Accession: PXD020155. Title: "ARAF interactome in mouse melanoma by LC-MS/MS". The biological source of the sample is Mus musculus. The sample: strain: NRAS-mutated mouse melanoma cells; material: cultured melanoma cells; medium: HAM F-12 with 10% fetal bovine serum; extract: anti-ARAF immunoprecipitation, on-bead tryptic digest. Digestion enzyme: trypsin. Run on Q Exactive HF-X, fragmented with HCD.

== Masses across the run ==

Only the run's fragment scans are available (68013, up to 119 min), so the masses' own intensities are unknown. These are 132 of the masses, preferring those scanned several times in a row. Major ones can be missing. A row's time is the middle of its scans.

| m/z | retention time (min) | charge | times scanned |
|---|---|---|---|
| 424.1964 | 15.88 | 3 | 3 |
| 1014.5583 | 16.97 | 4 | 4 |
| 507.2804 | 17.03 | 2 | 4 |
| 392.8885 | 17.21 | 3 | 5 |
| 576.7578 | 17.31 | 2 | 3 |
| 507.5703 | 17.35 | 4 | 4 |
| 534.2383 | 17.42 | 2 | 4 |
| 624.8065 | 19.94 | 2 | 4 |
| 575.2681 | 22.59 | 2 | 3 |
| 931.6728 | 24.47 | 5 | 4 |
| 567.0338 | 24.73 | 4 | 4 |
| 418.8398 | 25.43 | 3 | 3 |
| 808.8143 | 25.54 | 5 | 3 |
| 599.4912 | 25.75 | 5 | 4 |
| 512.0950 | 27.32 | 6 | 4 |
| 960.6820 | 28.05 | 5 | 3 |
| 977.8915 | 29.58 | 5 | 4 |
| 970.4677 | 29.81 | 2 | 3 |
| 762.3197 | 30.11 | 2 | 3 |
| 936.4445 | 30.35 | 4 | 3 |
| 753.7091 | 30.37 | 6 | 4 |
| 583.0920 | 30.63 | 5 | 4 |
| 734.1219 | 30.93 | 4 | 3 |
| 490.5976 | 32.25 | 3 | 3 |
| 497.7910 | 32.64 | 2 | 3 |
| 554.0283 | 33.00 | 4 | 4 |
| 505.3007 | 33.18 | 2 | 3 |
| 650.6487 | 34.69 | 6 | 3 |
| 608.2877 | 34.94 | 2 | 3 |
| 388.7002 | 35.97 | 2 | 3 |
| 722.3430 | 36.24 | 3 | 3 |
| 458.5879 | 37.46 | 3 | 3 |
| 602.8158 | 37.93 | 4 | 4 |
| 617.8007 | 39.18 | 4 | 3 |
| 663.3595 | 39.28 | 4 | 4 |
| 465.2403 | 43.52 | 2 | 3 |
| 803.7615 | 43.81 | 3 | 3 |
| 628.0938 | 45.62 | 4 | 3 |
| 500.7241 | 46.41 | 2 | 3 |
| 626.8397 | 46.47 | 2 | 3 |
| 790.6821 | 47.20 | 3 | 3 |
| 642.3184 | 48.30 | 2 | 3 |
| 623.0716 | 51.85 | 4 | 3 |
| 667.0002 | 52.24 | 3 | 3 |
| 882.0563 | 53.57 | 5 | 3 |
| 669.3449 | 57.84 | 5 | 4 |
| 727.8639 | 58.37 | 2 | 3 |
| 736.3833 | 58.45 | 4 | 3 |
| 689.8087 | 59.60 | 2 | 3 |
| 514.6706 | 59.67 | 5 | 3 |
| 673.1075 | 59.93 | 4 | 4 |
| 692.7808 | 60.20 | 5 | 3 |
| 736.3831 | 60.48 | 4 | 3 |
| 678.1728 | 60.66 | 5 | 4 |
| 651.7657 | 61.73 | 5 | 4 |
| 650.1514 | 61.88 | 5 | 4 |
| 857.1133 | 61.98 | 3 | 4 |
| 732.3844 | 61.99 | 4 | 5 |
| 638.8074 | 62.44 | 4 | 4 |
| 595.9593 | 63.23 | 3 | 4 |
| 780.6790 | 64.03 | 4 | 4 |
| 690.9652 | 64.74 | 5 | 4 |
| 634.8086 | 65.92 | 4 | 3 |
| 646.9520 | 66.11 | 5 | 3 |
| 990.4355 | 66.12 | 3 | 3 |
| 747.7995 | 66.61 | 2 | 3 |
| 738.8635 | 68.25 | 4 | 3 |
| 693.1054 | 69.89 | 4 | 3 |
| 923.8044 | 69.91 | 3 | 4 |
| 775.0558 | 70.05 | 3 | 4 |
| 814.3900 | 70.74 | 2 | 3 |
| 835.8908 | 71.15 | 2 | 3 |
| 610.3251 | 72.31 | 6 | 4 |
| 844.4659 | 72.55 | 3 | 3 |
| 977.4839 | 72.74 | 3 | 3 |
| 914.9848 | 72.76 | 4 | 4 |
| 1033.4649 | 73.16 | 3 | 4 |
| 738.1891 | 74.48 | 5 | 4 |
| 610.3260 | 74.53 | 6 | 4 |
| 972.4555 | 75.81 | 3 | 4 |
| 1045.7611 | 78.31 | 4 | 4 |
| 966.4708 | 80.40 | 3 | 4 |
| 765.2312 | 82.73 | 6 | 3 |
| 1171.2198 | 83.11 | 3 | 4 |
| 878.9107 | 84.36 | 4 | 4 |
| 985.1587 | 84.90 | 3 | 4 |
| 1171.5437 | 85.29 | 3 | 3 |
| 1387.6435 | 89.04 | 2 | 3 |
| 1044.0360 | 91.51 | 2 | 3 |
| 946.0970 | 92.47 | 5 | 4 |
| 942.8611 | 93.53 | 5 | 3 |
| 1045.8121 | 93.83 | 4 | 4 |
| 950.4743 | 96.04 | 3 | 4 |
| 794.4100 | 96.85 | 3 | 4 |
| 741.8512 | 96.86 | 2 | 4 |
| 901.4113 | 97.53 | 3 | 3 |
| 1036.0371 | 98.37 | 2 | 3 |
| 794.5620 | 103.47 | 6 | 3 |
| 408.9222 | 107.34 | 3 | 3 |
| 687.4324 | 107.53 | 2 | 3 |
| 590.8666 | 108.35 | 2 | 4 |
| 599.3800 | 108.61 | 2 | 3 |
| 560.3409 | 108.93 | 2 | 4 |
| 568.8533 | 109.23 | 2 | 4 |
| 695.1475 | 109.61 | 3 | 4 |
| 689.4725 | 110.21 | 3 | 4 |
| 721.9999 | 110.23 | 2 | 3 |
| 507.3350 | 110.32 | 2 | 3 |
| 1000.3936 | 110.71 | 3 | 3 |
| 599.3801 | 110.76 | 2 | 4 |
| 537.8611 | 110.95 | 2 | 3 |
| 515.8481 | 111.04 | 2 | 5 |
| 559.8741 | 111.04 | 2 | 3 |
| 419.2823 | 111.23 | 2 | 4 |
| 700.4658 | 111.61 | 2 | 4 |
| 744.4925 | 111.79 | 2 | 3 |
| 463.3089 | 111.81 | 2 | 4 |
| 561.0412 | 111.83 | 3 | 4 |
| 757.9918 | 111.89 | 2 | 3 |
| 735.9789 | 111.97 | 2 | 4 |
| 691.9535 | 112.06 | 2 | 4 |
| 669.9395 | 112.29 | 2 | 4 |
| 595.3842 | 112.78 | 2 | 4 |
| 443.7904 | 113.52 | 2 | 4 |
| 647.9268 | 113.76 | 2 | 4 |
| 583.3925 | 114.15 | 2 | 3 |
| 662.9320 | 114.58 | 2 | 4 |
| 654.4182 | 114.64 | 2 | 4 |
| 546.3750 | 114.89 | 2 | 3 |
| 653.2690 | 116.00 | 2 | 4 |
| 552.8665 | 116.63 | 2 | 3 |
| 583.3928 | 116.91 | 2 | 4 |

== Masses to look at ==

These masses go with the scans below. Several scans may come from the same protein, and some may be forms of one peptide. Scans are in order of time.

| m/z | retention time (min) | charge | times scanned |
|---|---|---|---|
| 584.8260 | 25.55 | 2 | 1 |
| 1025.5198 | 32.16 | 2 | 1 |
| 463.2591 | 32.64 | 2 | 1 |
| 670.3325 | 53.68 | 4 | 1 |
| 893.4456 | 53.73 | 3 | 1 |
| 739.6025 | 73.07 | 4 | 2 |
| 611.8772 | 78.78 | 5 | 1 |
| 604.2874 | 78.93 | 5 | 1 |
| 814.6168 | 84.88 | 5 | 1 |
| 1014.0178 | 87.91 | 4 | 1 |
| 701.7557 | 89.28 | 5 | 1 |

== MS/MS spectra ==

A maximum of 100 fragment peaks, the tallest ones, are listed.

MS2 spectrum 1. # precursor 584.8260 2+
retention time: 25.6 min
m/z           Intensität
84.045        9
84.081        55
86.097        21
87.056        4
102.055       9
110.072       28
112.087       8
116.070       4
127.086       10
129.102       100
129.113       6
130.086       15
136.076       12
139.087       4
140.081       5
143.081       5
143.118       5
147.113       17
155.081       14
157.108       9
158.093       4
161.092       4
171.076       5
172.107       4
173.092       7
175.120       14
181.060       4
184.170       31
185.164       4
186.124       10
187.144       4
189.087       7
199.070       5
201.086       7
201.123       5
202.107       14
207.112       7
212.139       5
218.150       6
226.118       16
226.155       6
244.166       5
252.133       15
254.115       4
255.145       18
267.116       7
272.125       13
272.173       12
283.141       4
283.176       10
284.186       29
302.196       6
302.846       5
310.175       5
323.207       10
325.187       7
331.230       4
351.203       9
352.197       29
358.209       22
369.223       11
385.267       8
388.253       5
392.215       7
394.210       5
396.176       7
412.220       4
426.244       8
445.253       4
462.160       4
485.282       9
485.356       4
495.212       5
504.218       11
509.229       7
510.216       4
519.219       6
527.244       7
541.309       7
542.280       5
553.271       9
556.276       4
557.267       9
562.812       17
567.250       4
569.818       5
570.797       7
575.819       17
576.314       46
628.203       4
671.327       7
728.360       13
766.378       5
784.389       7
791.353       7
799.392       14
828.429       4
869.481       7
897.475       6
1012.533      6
Assignments: 175.12 is y1 +R; 272.17 is y2 +P; 1012.53 is y10; 784.39 is b8; 897.48 is b9 +I; 157.11 is y1-18; 158.09 is y1-17; 255.15 is y2-17; 283.14 is b6-17^2+; 766.38 is b8-18; 129.11 is a1; 869.48 is a9; 575.82 is prec-18^2+; 576.31 is prec-17^2+; 86.10 is L/I immonium; 112.09 is R-17 immonium
Suggested sequence: RSSGPPTTIPR
Estimated confidence: highly likely
Competing matches: none
Protein: 2-oxoglutarate dehydrogenase-like, mitochondrial (Ogdhl, B2RXT3)

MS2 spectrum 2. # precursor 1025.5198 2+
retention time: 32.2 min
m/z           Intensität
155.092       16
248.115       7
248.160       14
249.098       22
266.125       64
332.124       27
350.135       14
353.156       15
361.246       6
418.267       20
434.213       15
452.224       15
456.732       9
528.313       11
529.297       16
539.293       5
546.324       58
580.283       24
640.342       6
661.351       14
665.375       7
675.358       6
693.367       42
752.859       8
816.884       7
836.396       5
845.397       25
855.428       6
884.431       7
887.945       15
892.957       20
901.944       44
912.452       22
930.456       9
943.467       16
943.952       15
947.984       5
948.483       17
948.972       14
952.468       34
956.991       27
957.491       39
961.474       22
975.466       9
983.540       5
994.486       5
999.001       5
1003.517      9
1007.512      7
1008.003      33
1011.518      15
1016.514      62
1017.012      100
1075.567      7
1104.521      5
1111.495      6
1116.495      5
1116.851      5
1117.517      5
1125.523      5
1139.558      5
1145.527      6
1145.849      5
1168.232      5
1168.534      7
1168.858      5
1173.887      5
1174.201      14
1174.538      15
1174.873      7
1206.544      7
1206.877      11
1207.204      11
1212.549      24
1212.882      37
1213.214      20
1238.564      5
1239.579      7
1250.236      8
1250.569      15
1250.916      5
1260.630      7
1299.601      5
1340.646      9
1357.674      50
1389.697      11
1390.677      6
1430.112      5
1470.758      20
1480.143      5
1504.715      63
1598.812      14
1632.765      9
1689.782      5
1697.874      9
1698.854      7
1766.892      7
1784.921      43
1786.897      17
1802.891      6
Assignments: 248.16 is y2 +TK; 361.25 is y3 +L; 418.27 is y4 +G; 546.32 is y5 +Q; 661.35 is y6 +D; 975.47 is y9 +GQE; 1104.52 is y10 +E; 1357.67 is y12 +PR; 1470.76 is y13 +L; 1598.81 is y14 +Q; 1697.87 is y15 +V; 1784.92 is y16 +S; 892.96 is y16^2+; 956.99 is y17^2+ +Q; 266.13 is b2 +HQ; 353.16 is b3 +S; 452.22 is b4 +V; 580.28 is b5 +Q; 693.37 is b6 +L; 1075.57 is b9 +PRE; 1260.63 is b11 +GQ; 1389.70 is b12 +E; 1504.72 is b13 +D; 752.86 is b13^2+; 1632.77 is b14 +Q; 816.88 is b14^2+; 1689.78 is b15 +G; 845.40 is b15^2+; 1802.89 is b16 +L; 901.94 is b16^2+; 952.47 is b17^2+ +T; 528.31 is y5-18; 529.30 is y5-17; 1340.65 is y12-17; 1766.89 is y16-18; 884.43 is y16-17^2+; 947.98 is y17-18^2+; 948.48 is y17-17^2+; 248.12 is b2-18; 249.10 is b2-17; 434.21 is b4-18; 675.36 is b6-18; 836.40 is b15-18^2+; 943.47 is b17-18^2+; 943.95 is b17-17^2+; 665.38 is a6; 1016.51 is prec-18^2+; 1017.01 is prec-17^2+; 957.49 is y17^2+ 13C
Suggested sequence: HQSVQLPREGQEDQGLTK
Estimated confidence: almost certain
Competing matches: none
Protein: Polypyrimidine tract-binding protein 1 (Ptbp1, P17225)

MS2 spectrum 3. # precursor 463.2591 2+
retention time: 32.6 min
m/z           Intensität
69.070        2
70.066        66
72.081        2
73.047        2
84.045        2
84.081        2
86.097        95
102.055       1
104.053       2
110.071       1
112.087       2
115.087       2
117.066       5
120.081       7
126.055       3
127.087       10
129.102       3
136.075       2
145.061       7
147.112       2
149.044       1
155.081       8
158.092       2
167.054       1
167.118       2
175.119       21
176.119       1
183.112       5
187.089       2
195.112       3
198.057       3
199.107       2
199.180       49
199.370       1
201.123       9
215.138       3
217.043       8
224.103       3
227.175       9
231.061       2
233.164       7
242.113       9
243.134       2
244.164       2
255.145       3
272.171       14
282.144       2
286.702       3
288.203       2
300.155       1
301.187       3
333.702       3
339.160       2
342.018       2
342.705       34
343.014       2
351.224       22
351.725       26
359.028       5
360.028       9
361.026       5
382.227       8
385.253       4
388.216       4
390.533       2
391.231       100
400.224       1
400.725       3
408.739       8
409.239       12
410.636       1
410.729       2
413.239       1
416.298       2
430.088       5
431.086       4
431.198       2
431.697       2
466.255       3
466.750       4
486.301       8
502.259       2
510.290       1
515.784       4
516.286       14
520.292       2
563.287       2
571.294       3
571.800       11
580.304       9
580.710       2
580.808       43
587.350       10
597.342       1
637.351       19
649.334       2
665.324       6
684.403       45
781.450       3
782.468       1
Assignments: 175.12 is y1 +R; 272.17 is y2 +P; 385.25 is y3 +I; 486.30 is y4 +T; 587.35 is y5 +T; 684.40 is y6 +P; 342.71 is y6^2+; 781.45 is y7 +P; 391.23 is y7^2+; 145.06 is b2 +SG; 242.11 is b3 +P; 158.09 is y1-17; 255.15 is y2-17; 333.70 is y6-18^2+; 382.23 is y7-18^2+; 224.10 is b3-18; 117.07 is a2; 127.09 is int. GP-28; 155.08 is int. GP; 167.12 is int. PP-28; 195.11 is int. PP; 199.11 is int. PT; 215.14 is int. TI; 282.14 is int. PTT-18; 300.16 is int. PTT; 413.24 is int. PTTI; 510.29 is int. PPTTI; 70.07 is P immonium; 86.10 is L/I immonium; 112.09 is R-17 immonium
Suggested sequence: SGPPTTIPR
Estimated confidence: almost certain
Competing matches: none
Protein: 2-oxoglutarate dehydrogenase-like, mitochondrial (Ogdhl, B2RXT3)

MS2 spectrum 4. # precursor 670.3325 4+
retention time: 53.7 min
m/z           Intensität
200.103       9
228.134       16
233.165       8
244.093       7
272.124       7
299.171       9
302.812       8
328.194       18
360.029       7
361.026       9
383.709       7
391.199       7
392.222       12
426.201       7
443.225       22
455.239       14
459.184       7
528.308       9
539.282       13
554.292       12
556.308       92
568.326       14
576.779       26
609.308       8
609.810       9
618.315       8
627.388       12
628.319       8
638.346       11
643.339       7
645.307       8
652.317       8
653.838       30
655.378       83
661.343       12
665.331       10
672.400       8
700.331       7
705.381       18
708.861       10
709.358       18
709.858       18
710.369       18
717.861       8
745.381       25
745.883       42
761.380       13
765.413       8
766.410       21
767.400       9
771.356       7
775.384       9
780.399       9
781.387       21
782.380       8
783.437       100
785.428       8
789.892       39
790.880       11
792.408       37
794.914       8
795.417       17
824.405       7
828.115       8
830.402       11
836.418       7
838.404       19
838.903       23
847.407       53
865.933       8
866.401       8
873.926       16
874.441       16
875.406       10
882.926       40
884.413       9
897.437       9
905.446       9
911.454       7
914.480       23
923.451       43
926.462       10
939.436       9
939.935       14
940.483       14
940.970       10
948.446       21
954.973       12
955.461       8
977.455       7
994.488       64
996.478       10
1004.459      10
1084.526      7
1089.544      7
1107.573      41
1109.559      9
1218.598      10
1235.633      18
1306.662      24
Assignments: 455.24 is y4; 568.33 is y5 +L; 705.38 is y6 +H; 792.41 is y7 +S; 923.45 is y8 +M; 994.49 is y9 +A; 1107.57 is y10 +L; 554.29 is y10^2+; 1235.63 is y11 +Q; 618.32 is y11^2+; 1306.66 is y12 +A; 653.84 is y12^2+; 717.86 is y13^2+ +Q; 761.38 is y14^2+ +S; 789.89 is y15^2+ +G; 847.41 is y16^2+ +D; 882.93 is y17^2+ +A; 948.45 is y18^2+ +M; 443.23 is b4; 556.31 is b5 +L; 655.38 is b6 +V; 328.19 is b6^2+; 783.44 is b7 +Q; 392.22 is b7^2+; 914.48 is b8 +M; 775.38 is y7-17; 905.45 is y8-18; 977.46 is y9-17; 1218.60 is y11-17; 609.31 is y11-18^2+; 609.81 is y11-17^2+; 708.86 is y13-18^2+; 709.36 is y13-17^2+; 781.39 is y15-17^2+; 838.40 is y16-18^2+; 838.90 is y16-17^2+; 873.93 is y17-18^2+; 939.44 is y18-18^2+; 939.94 is y18-17^2+; 426.20 is b4-17; 539.28 is b5-17; 638.35 is b6-17; 766.41 is b7-17; 383.71 is b7-17^2+; 200.10 is int. QA; 228.13 is int. VQ; 244.09 is int. EN; 299.17 is int. NAL; 709.86 is y13-17^2+ 13C
Suggested sequence: KENALVQMADGSQAQLAMSHLNGHK
Estimated confidence: almost certain
Competing matches: none
Protein: Polypyrimidine tract-binding protein 1 (Ptbp1, P17225)

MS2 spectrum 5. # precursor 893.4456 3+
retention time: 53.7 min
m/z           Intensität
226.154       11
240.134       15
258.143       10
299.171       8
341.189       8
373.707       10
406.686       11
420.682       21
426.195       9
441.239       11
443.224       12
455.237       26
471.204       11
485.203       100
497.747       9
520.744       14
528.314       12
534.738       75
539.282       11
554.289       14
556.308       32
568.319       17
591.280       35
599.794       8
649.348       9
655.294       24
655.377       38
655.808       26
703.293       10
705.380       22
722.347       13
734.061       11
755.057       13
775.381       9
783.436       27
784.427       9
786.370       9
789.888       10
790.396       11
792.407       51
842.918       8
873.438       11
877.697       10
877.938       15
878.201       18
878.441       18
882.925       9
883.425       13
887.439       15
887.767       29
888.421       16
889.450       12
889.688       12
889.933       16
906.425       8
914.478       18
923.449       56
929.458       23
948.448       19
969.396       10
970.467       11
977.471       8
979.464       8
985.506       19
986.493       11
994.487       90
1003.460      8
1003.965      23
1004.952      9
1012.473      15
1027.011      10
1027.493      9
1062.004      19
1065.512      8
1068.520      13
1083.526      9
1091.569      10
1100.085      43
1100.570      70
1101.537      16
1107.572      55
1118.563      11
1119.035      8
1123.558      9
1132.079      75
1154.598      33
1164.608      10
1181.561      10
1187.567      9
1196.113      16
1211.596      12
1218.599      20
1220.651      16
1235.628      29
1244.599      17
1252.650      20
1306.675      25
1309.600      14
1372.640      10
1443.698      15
The same neutral mass as scan 4, in a different charge state and at about the same time. Shared peaks include scan 4's y9, y10, y10^2+, y11, y12, y15^2+, y17^2+ and y18^2+.
Assignments: 341.19 is y3 +GHK; 455.24 is y4 +N; 568.32 is y5 +L; 705.38 is y6 +H; 792.41 is y7 +S; 923.45 is y8 +M; 994.49 is y9 +A; 497.75 is y9^2+; 1107.57 is y10 +L; 554.29 is y10^2+; 1235.63 is y11 +Q; 1306.68 is y12 +A; 789.89 is y15^2+ +GSQ; 882.93 is y17^2+ +AD; 948.45 is y18^2+ +M; 1012.47 is y19^2+ +Q; 1062.00 is y20^2+ +V; 1118.56 is y21^2+ +L; 258.14 is b2 +KE; 443.22 is b4 +NA; 556.31 is b5 +L; 655.38 is b6 +V; 783.44 is b7 +Q; 914.48 is b8 +M; 985.51 is b9 +A; 1244.60 is b12 +DGS; 1372.64 is b13 +Q; 1443.70 is b14 +A; 722.35 is b14^2+; 786.37 is b15^2+ +Q; 842.92 is b16^2+ +L; 878.44 is b17^2+ +A; 775.38 is y7-17; 906.43 is y8-17; 977.47 is y9-17; 1218.60 is y11-17; 1003.46 is y19-18^2+; 1003.97 is y19-17^2+; 240.13 is b2-18; 426.20 is b4-17; 539.28 is b5-17; 1083.53 is b10-17; 528.31 is a5; 887.44 is prec-18^3+; 887.77 is prec-17^3+; 299.17 is int. NAL; 790.40 is y15^2+ 13C; 883.43 is y17^2+ 13C
Suggested sequence: KENALVQMADGSQAQLAMSHLNGHK
Estimated confidence: almost certain
Competing matches: none
Protein: Polypyrimidine tract-binding protein 1 (Ptbp1, P17225)

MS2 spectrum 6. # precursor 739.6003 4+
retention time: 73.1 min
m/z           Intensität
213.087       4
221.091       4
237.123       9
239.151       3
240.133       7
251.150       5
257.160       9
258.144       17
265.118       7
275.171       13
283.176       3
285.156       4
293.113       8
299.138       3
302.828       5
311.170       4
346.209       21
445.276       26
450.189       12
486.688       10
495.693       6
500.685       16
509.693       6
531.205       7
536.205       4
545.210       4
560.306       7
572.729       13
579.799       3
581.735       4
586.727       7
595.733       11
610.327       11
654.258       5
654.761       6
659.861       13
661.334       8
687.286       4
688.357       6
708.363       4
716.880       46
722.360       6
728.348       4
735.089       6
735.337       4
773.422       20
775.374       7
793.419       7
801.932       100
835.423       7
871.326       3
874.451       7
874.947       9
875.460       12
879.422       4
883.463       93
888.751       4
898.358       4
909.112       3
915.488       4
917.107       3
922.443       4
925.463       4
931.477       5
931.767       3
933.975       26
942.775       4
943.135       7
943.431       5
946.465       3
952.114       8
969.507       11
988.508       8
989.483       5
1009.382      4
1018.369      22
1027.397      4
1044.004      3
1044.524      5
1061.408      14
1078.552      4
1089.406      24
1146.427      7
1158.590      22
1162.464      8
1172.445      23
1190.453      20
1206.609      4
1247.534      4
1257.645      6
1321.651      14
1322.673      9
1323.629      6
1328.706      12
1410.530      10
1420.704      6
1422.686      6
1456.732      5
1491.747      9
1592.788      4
Assignments: no assignments
Suggested sequence: no reliable match

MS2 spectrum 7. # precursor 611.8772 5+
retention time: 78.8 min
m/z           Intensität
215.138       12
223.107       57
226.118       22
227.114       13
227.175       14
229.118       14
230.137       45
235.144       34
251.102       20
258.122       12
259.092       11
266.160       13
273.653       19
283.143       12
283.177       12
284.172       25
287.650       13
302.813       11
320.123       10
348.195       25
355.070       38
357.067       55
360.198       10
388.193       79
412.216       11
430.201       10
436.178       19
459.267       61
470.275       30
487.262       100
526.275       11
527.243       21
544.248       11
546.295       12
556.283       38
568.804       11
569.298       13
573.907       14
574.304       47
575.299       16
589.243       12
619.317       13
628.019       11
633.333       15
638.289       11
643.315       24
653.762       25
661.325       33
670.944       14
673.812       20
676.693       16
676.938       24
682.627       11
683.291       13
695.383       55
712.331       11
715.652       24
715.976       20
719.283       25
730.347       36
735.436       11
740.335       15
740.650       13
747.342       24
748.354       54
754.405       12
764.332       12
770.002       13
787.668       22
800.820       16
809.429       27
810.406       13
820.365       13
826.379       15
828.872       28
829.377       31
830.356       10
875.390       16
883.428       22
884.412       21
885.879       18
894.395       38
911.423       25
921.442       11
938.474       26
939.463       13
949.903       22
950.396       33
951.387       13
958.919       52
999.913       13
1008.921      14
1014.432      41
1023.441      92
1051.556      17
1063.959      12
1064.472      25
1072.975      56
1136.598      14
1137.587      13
Assignments: 284.17 is y2 +HK; 470.28 is y4 +SV; 695.38 is y6 +PQ; 348.20 is y6^2+; 809.43 is y7 +N; 938.47 is y8 +E; 1051.56 is y9 +L; 526.28 is y9^2+; 619.32 is y10^2+ +W; 1023.44 is y16^2+; 682.63 is y16^3+; 1072.98 is y17^2+ +V; 715.65 is y17^3+; 770.00 is y18^3+ +Y; 388.19 is b4; 487.26 is b5 +V; 574.30 is b6 +S; 287.65 is b6^2+; 661.33 is b7 +S; 748.35 is b8 +S; 911.42 is b9 +Y; 589.24 is b11^2+ +VE[+37.9469]; 653.76 is b12^2+ +E; 719.28 is b13^2+ +M; 800.82 is b14^2+ +Y; 266.16 is y2-18; 921.44 is y8-17; 1014.43 is y16-18^2+; 1063.96 is y17-18^2+; 1064.47 is y17-17^2+; 227.11 is b2-17; 556.28 is b6-18; 643.32 is b7-18; 730.35 is b8-18; 894.40 is b9-17; 360.20 is a4; 459.27 is a5; 633.33 is a7; 883.43 is a9; 223.11 is int. SY-28; 226.12 is int. PQ; 251.10 is int. SY; 258.12 is int. AW; 412.22 is int. PQSV
Suggested sequence: SRSGVSSSYVEEMYFAWLENPQSVHK with a calcium ion in place of two protons (+37.947 Da); the site is not settled
Estimated confidence: highly likely
Competing matches: none
Protein: 2-oxoglutarate dehydrogenase-like, mitochondrial (Ogdhl, B2RXT3)

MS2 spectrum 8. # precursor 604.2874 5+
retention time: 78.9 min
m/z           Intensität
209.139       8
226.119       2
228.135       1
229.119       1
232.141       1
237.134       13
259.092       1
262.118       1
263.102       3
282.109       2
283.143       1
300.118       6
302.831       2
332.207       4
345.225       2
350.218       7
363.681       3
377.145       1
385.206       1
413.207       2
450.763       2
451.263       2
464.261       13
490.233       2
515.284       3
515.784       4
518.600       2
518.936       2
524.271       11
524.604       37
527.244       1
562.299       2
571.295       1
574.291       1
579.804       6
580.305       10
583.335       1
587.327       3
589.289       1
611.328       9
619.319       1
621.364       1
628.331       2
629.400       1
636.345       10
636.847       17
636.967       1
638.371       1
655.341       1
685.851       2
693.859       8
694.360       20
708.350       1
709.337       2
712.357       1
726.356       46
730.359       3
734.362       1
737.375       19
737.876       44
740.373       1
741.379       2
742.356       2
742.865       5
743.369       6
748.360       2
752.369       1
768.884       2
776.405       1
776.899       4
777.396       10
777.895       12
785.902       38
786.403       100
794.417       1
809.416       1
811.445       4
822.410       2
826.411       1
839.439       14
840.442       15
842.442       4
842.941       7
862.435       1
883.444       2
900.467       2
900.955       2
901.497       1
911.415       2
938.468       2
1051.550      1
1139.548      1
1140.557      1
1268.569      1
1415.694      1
Compared with scan 7, this peptide measures about 37.95 Da lighter. Shared peaks include that scan's b6, b8, b9, y7, y8, y9 and y10^2+.
Assignments: 809.42 is y7; 938.47 is y8 +E; 1051.55 is y9 +L; 619.32 is y10^2+ +W; 574.29 is b6; 748.36 is b8 +SS; 911.42 is b9 +Y; 1139.55 is b11 +VE; 1268.57 is b12 +E; 1140.56 is b11 13C
Suggested sequence: SRSGVSSSYVEEMYFAWLENPQSVHK
Estimated confidence: highly likely
Competing matches: none
Protein: 2-oxoglutarate dehydrogenase-like, mitochondrial (Ogdhl, B2RXT3)
Probably mixed in: HVINFDLPSDIEEYVHRIGR, charge 4, m/z 603.06; its peaks: 232.14 is y2; 237.13 is b2; 345.23 is y3; 350.22 is b3; 464.26 is b4; 611.33 is b5; 726.36 is b6; 839.44 is b7

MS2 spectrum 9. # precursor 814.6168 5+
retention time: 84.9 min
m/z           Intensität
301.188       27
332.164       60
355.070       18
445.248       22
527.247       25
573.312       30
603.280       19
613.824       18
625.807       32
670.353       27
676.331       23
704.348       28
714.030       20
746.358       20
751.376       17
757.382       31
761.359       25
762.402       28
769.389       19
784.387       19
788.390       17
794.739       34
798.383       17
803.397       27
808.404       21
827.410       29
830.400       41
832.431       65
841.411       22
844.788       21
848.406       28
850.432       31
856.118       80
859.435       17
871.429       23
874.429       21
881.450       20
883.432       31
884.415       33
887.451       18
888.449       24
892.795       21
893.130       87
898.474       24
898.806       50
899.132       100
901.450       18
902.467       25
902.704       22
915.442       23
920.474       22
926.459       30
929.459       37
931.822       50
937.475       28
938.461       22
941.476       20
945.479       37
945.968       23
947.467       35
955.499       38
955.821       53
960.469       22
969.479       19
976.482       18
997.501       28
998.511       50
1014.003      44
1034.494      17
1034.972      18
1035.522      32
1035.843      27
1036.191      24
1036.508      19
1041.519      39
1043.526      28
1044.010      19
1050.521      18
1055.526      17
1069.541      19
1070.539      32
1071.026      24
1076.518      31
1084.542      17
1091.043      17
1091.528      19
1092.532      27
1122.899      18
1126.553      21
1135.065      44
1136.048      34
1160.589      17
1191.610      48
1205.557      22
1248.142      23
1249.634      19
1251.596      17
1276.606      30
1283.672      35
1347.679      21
Assignments: 762.40 is y13^2+; 888.45 is y15^2+ +HD; 945.48 is y16^2+ +N; 1014.00 is y17^2+ +H; 676.33 is y17^3+; 1070.54 is y18^2+ +L; 714.03 is y18^3+; 1135.07 is y19^2+ +E; 1191.61 is y20^2+ +I; 794.74 is y20^3+; 1248.14 is y21^2+ +L; 832.43 is y21^3+; 1283.67 is y22^2+ +A; 856.12 is y22^3+; 1347.68 is y23^2+ +Q; 898.81 is y23^3+; 931.82 is y24^3+ +V; 955.50 is y25^3+ +A; 998.51 is y26^3+ +E; 1041.52 is y27^3+ +E; 332.16 is b3 +M[+15.9949]AL; 445.25 is b4 +I; 573.31 is b5 +Q; 704.35 is b6 +M; 761.36 is b7 +G; 848.41 is b8 +S; 947.47 is b9 +V; 1076.52 is b10 +E; 1205.56 is b11 +E; 1276.61 is b12 +A; 1126.55 is y19-17^2+; 830.40 is b8-18; 929.46 is b9-18
Suggested sequence: M[+15.9949]ALIQMGSVEEAVQALIELHNHDLGENHHLRVSFSK
Estimated confidence: almost certain
Competing matches: none
Protein: Polypyrimidine tract-binding protein 1 (Ptbp1, P17225)

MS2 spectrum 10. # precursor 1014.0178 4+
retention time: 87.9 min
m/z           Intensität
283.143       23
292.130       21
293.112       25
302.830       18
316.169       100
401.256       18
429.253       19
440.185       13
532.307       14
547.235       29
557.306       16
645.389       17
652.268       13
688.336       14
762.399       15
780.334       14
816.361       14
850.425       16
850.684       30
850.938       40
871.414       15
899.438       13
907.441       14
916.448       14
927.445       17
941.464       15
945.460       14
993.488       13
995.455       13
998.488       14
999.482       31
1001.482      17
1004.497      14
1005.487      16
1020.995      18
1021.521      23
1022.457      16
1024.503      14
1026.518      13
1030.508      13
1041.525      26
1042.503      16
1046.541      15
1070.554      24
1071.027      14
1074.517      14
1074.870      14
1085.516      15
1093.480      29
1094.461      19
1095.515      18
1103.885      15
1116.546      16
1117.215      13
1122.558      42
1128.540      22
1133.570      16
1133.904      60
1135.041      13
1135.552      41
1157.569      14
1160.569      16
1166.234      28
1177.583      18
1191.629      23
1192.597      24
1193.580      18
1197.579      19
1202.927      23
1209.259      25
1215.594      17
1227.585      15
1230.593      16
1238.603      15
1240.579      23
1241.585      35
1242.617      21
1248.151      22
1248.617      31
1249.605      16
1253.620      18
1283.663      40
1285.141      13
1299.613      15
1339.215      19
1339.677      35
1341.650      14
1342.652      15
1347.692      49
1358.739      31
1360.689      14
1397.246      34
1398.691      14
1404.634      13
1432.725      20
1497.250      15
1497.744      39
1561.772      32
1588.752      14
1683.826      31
Compared with scan 9, this peptide measures about 16.01 Da lighter. Shared peaks include that scan's y16^2+, y18^2+, y19^2+, y20^2+, y21^2+, y22^2+, y23^2+ and y27^3+. Shifted by that mass: scan 9's b4 to 429.25, b5 to 557.31, b6 to 688.34.
Assignments: 762.40 is y13^2+; 945.46 is y16^2+ +NHD; 1070.55 is y18^2+ +LH; 1135.04 is y19^2+ +E; 1191.63 is y20^2+ +I; 1248.15 is y21^2+ +L; 1283.66 is y22^2+ +A; 1347.69 is y23^2+ +Q; 1397.25 is y24^2+ +V; 1432.73 is y25^2+ +A; 1497.25 is y26^2+ +E; 1561.77 is y27^2+ +E; 1041.53 is y27^3+; 1122.56 is y30^3+ +GSV; 1166.23 is y31^3+ +M; 316.17 is b3 +MAL; 429.25 is b4 +I; 557.31 is b5 +Q; 688.34 is b6 +M; 1005.49 is y17-17^2+; 1042.50 is b10-18; 1341.65 is b13-18; 1342.65 is b13-17; 401.26 is a4; 1497.74 is y26^2+ 13C
Suggested sequence: MALIQMGSVEEAVQALIELHNHDLGENHHLRVSFSK
Estimated confidence: highly likely
Competing matches: none
Protein: Polypyrimidine tract-binding protein 1 (Ptbp1, P17225)

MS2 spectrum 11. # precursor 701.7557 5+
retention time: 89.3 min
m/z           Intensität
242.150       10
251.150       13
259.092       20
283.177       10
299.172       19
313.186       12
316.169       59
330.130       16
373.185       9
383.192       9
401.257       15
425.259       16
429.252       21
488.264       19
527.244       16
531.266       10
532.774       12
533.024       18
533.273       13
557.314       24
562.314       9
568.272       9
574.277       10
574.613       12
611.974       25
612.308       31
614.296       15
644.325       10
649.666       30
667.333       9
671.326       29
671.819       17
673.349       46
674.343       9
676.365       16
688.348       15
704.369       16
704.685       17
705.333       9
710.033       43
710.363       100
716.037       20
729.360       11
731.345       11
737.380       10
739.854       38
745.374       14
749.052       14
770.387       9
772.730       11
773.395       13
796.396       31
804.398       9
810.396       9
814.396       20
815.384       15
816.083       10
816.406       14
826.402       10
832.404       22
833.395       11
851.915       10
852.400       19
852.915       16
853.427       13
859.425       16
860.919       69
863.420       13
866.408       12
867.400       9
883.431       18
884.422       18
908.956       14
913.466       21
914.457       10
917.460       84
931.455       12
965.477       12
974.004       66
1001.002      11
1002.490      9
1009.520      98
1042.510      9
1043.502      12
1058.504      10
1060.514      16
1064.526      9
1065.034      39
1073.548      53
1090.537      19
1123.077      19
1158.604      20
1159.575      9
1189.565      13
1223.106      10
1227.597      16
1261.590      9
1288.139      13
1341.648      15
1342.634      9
Against scan 10, the neutral mass is about 548.30 Da lighter. The peaks in common include that scan's b3, b4, b5 and b6. Moved by the same mass, divided by the ion's charge: that scan's y16^2+ to 671.33 (y11^2+ here), y18^2+ to 796.40 (y13^2+ here), y20^2+ to 917.46 (y15^2+ here), y21^2+ to 974.00 (y16^2+ here), y22^2+ to 1009.52 (y17^2+ here).
Assignments: 425.26 is y3 +HLR; 562.31 is y4 +H; 676.37 is y5 +N; 488.26 is y8^2+ +LGE; 1090.54 is y9 +D; 1227.60 is y10 +H; 614.30 is y10^2+; 1341.65 is y11 +N; 671.33 is y11^2+; 739.85 is y12^2+ +H; 796.40 is y13^2+ +L; 531.27 is y13^3+; 860.92 is y14^2+ +E; 574.28 is y14^3+; 917.46 is y15^2+ +I; 611.97 is y15^3+; 974.00 is y16^2+ +L; 649.67 is y16^3+; 1009.52 is y17^2+ +A; 673.35 is y17^3+; 1073.55 is y18^2+ +Q; 716.04 is y18^3+; 1123.08 is y19^2+ +V; 749.05 is y19^3+; 1158.60 is y20^2+ +A; 772.73 is y20^3+; 1223.11 is y21^2+ +E; 316.17 is b3 +MAL; 429.25 is b4 +I; 557.31 is b5 +Q; 688.35 is b6 +M; 745.37 is b7 +G; 832.40 is b8 +S; 1060.51 is b10 +VE; 1189.57 is b11 +E; 731.35 is y12-17^2+; 851.92 is y14-18^2+; 852.40 is y14-17^2+; 908.96 is y15-17^2+; 965.48 is y16-17^2+; 1001.00 is y17-17^2+; 1064.53 is y18-18^2+; 1065.03 is y18-17^2+; 814.40 is b8-18; 815.38 is b8-17; 913.47 is b9-18; 914.46 is b9-17; 1042.51 is b10-18; 1043.50 is b10-17; 1342.63 is b13-17; 401.26 is a4; 242.15 is int. IQ; 251.15 is int. LH; 259.09 is int. EE; 299.17 is int. AVQ; 313.19 is int. QAL; 330.13 is int. EEA; 574.61 is y14^3+ 13C; 612.31 is y15^3+ 13C
Suggested sequence: MALIQMGSVEEAVQALIELHNHDLGENHHLR
Estimated confidence: almost certain
Competing matches: none
Protein: Polypyrimidine tract-binding protein 1 (Ptbp1, P17225)

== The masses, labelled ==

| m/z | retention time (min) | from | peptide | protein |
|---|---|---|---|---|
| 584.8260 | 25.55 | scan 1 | RSSGPPTTIPR | Ogdhl |
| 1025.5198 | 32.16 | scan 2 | HQSVQLPREGQEDQGLTK | Ptbp1 |
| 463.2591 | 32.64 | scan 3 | SGPPTTIPR | Ogdhl |
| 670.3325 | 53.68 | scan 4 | KENALVQMADGSQAQLAMSHLNGHK | Ptbp1 |
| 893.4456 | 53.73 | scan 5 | KENALVQMADGSQAQLAMSHLNGHK | Ptbp1 |
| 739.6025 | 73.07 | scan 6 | not assigned | - |
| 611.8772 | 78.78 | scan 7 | SRSGVSSSYVEEMYFAWLENPQSVHK, carrying a calcium ion in place of two protons (+37.947 Da) at an undetermined site | Ogdhl |
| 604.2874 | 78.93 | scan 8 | SRSGVSSSYVEEMYFAWLENPQSVHK | Ogdhl |
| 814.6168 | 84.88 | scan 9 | M[+15.9949]ALIQMGSVEEAVQALIELHNHDLGENHHLRVSFSK | Ptbp1 |
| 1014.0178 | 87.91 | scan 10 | MALIQMGSVEEAVQALIELHNHDLGENHHLRVSFSK | Ptbp1 |
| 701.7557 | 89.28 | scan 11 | MALIQMGSVEEAVQALIELHNHDLGENHHLR | Ptbp1 |

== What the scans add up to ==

- Scans 1, 3, 7 and 8: 3 peptides of 2-oxoglutarate dehydrogenase-like, mitochondrial (Ogdhl, B2RXT3). These scans cover residues 32-68 of its 1010 residues.
- Scans 2, 4, 5, 9, 10 and 11: 4 peptides of Polypyrimidine tract-binding protein 1 (Ptbp1, P17225). These scans cover residues 398-422, 435-452 and 517-552 of its 555 residues.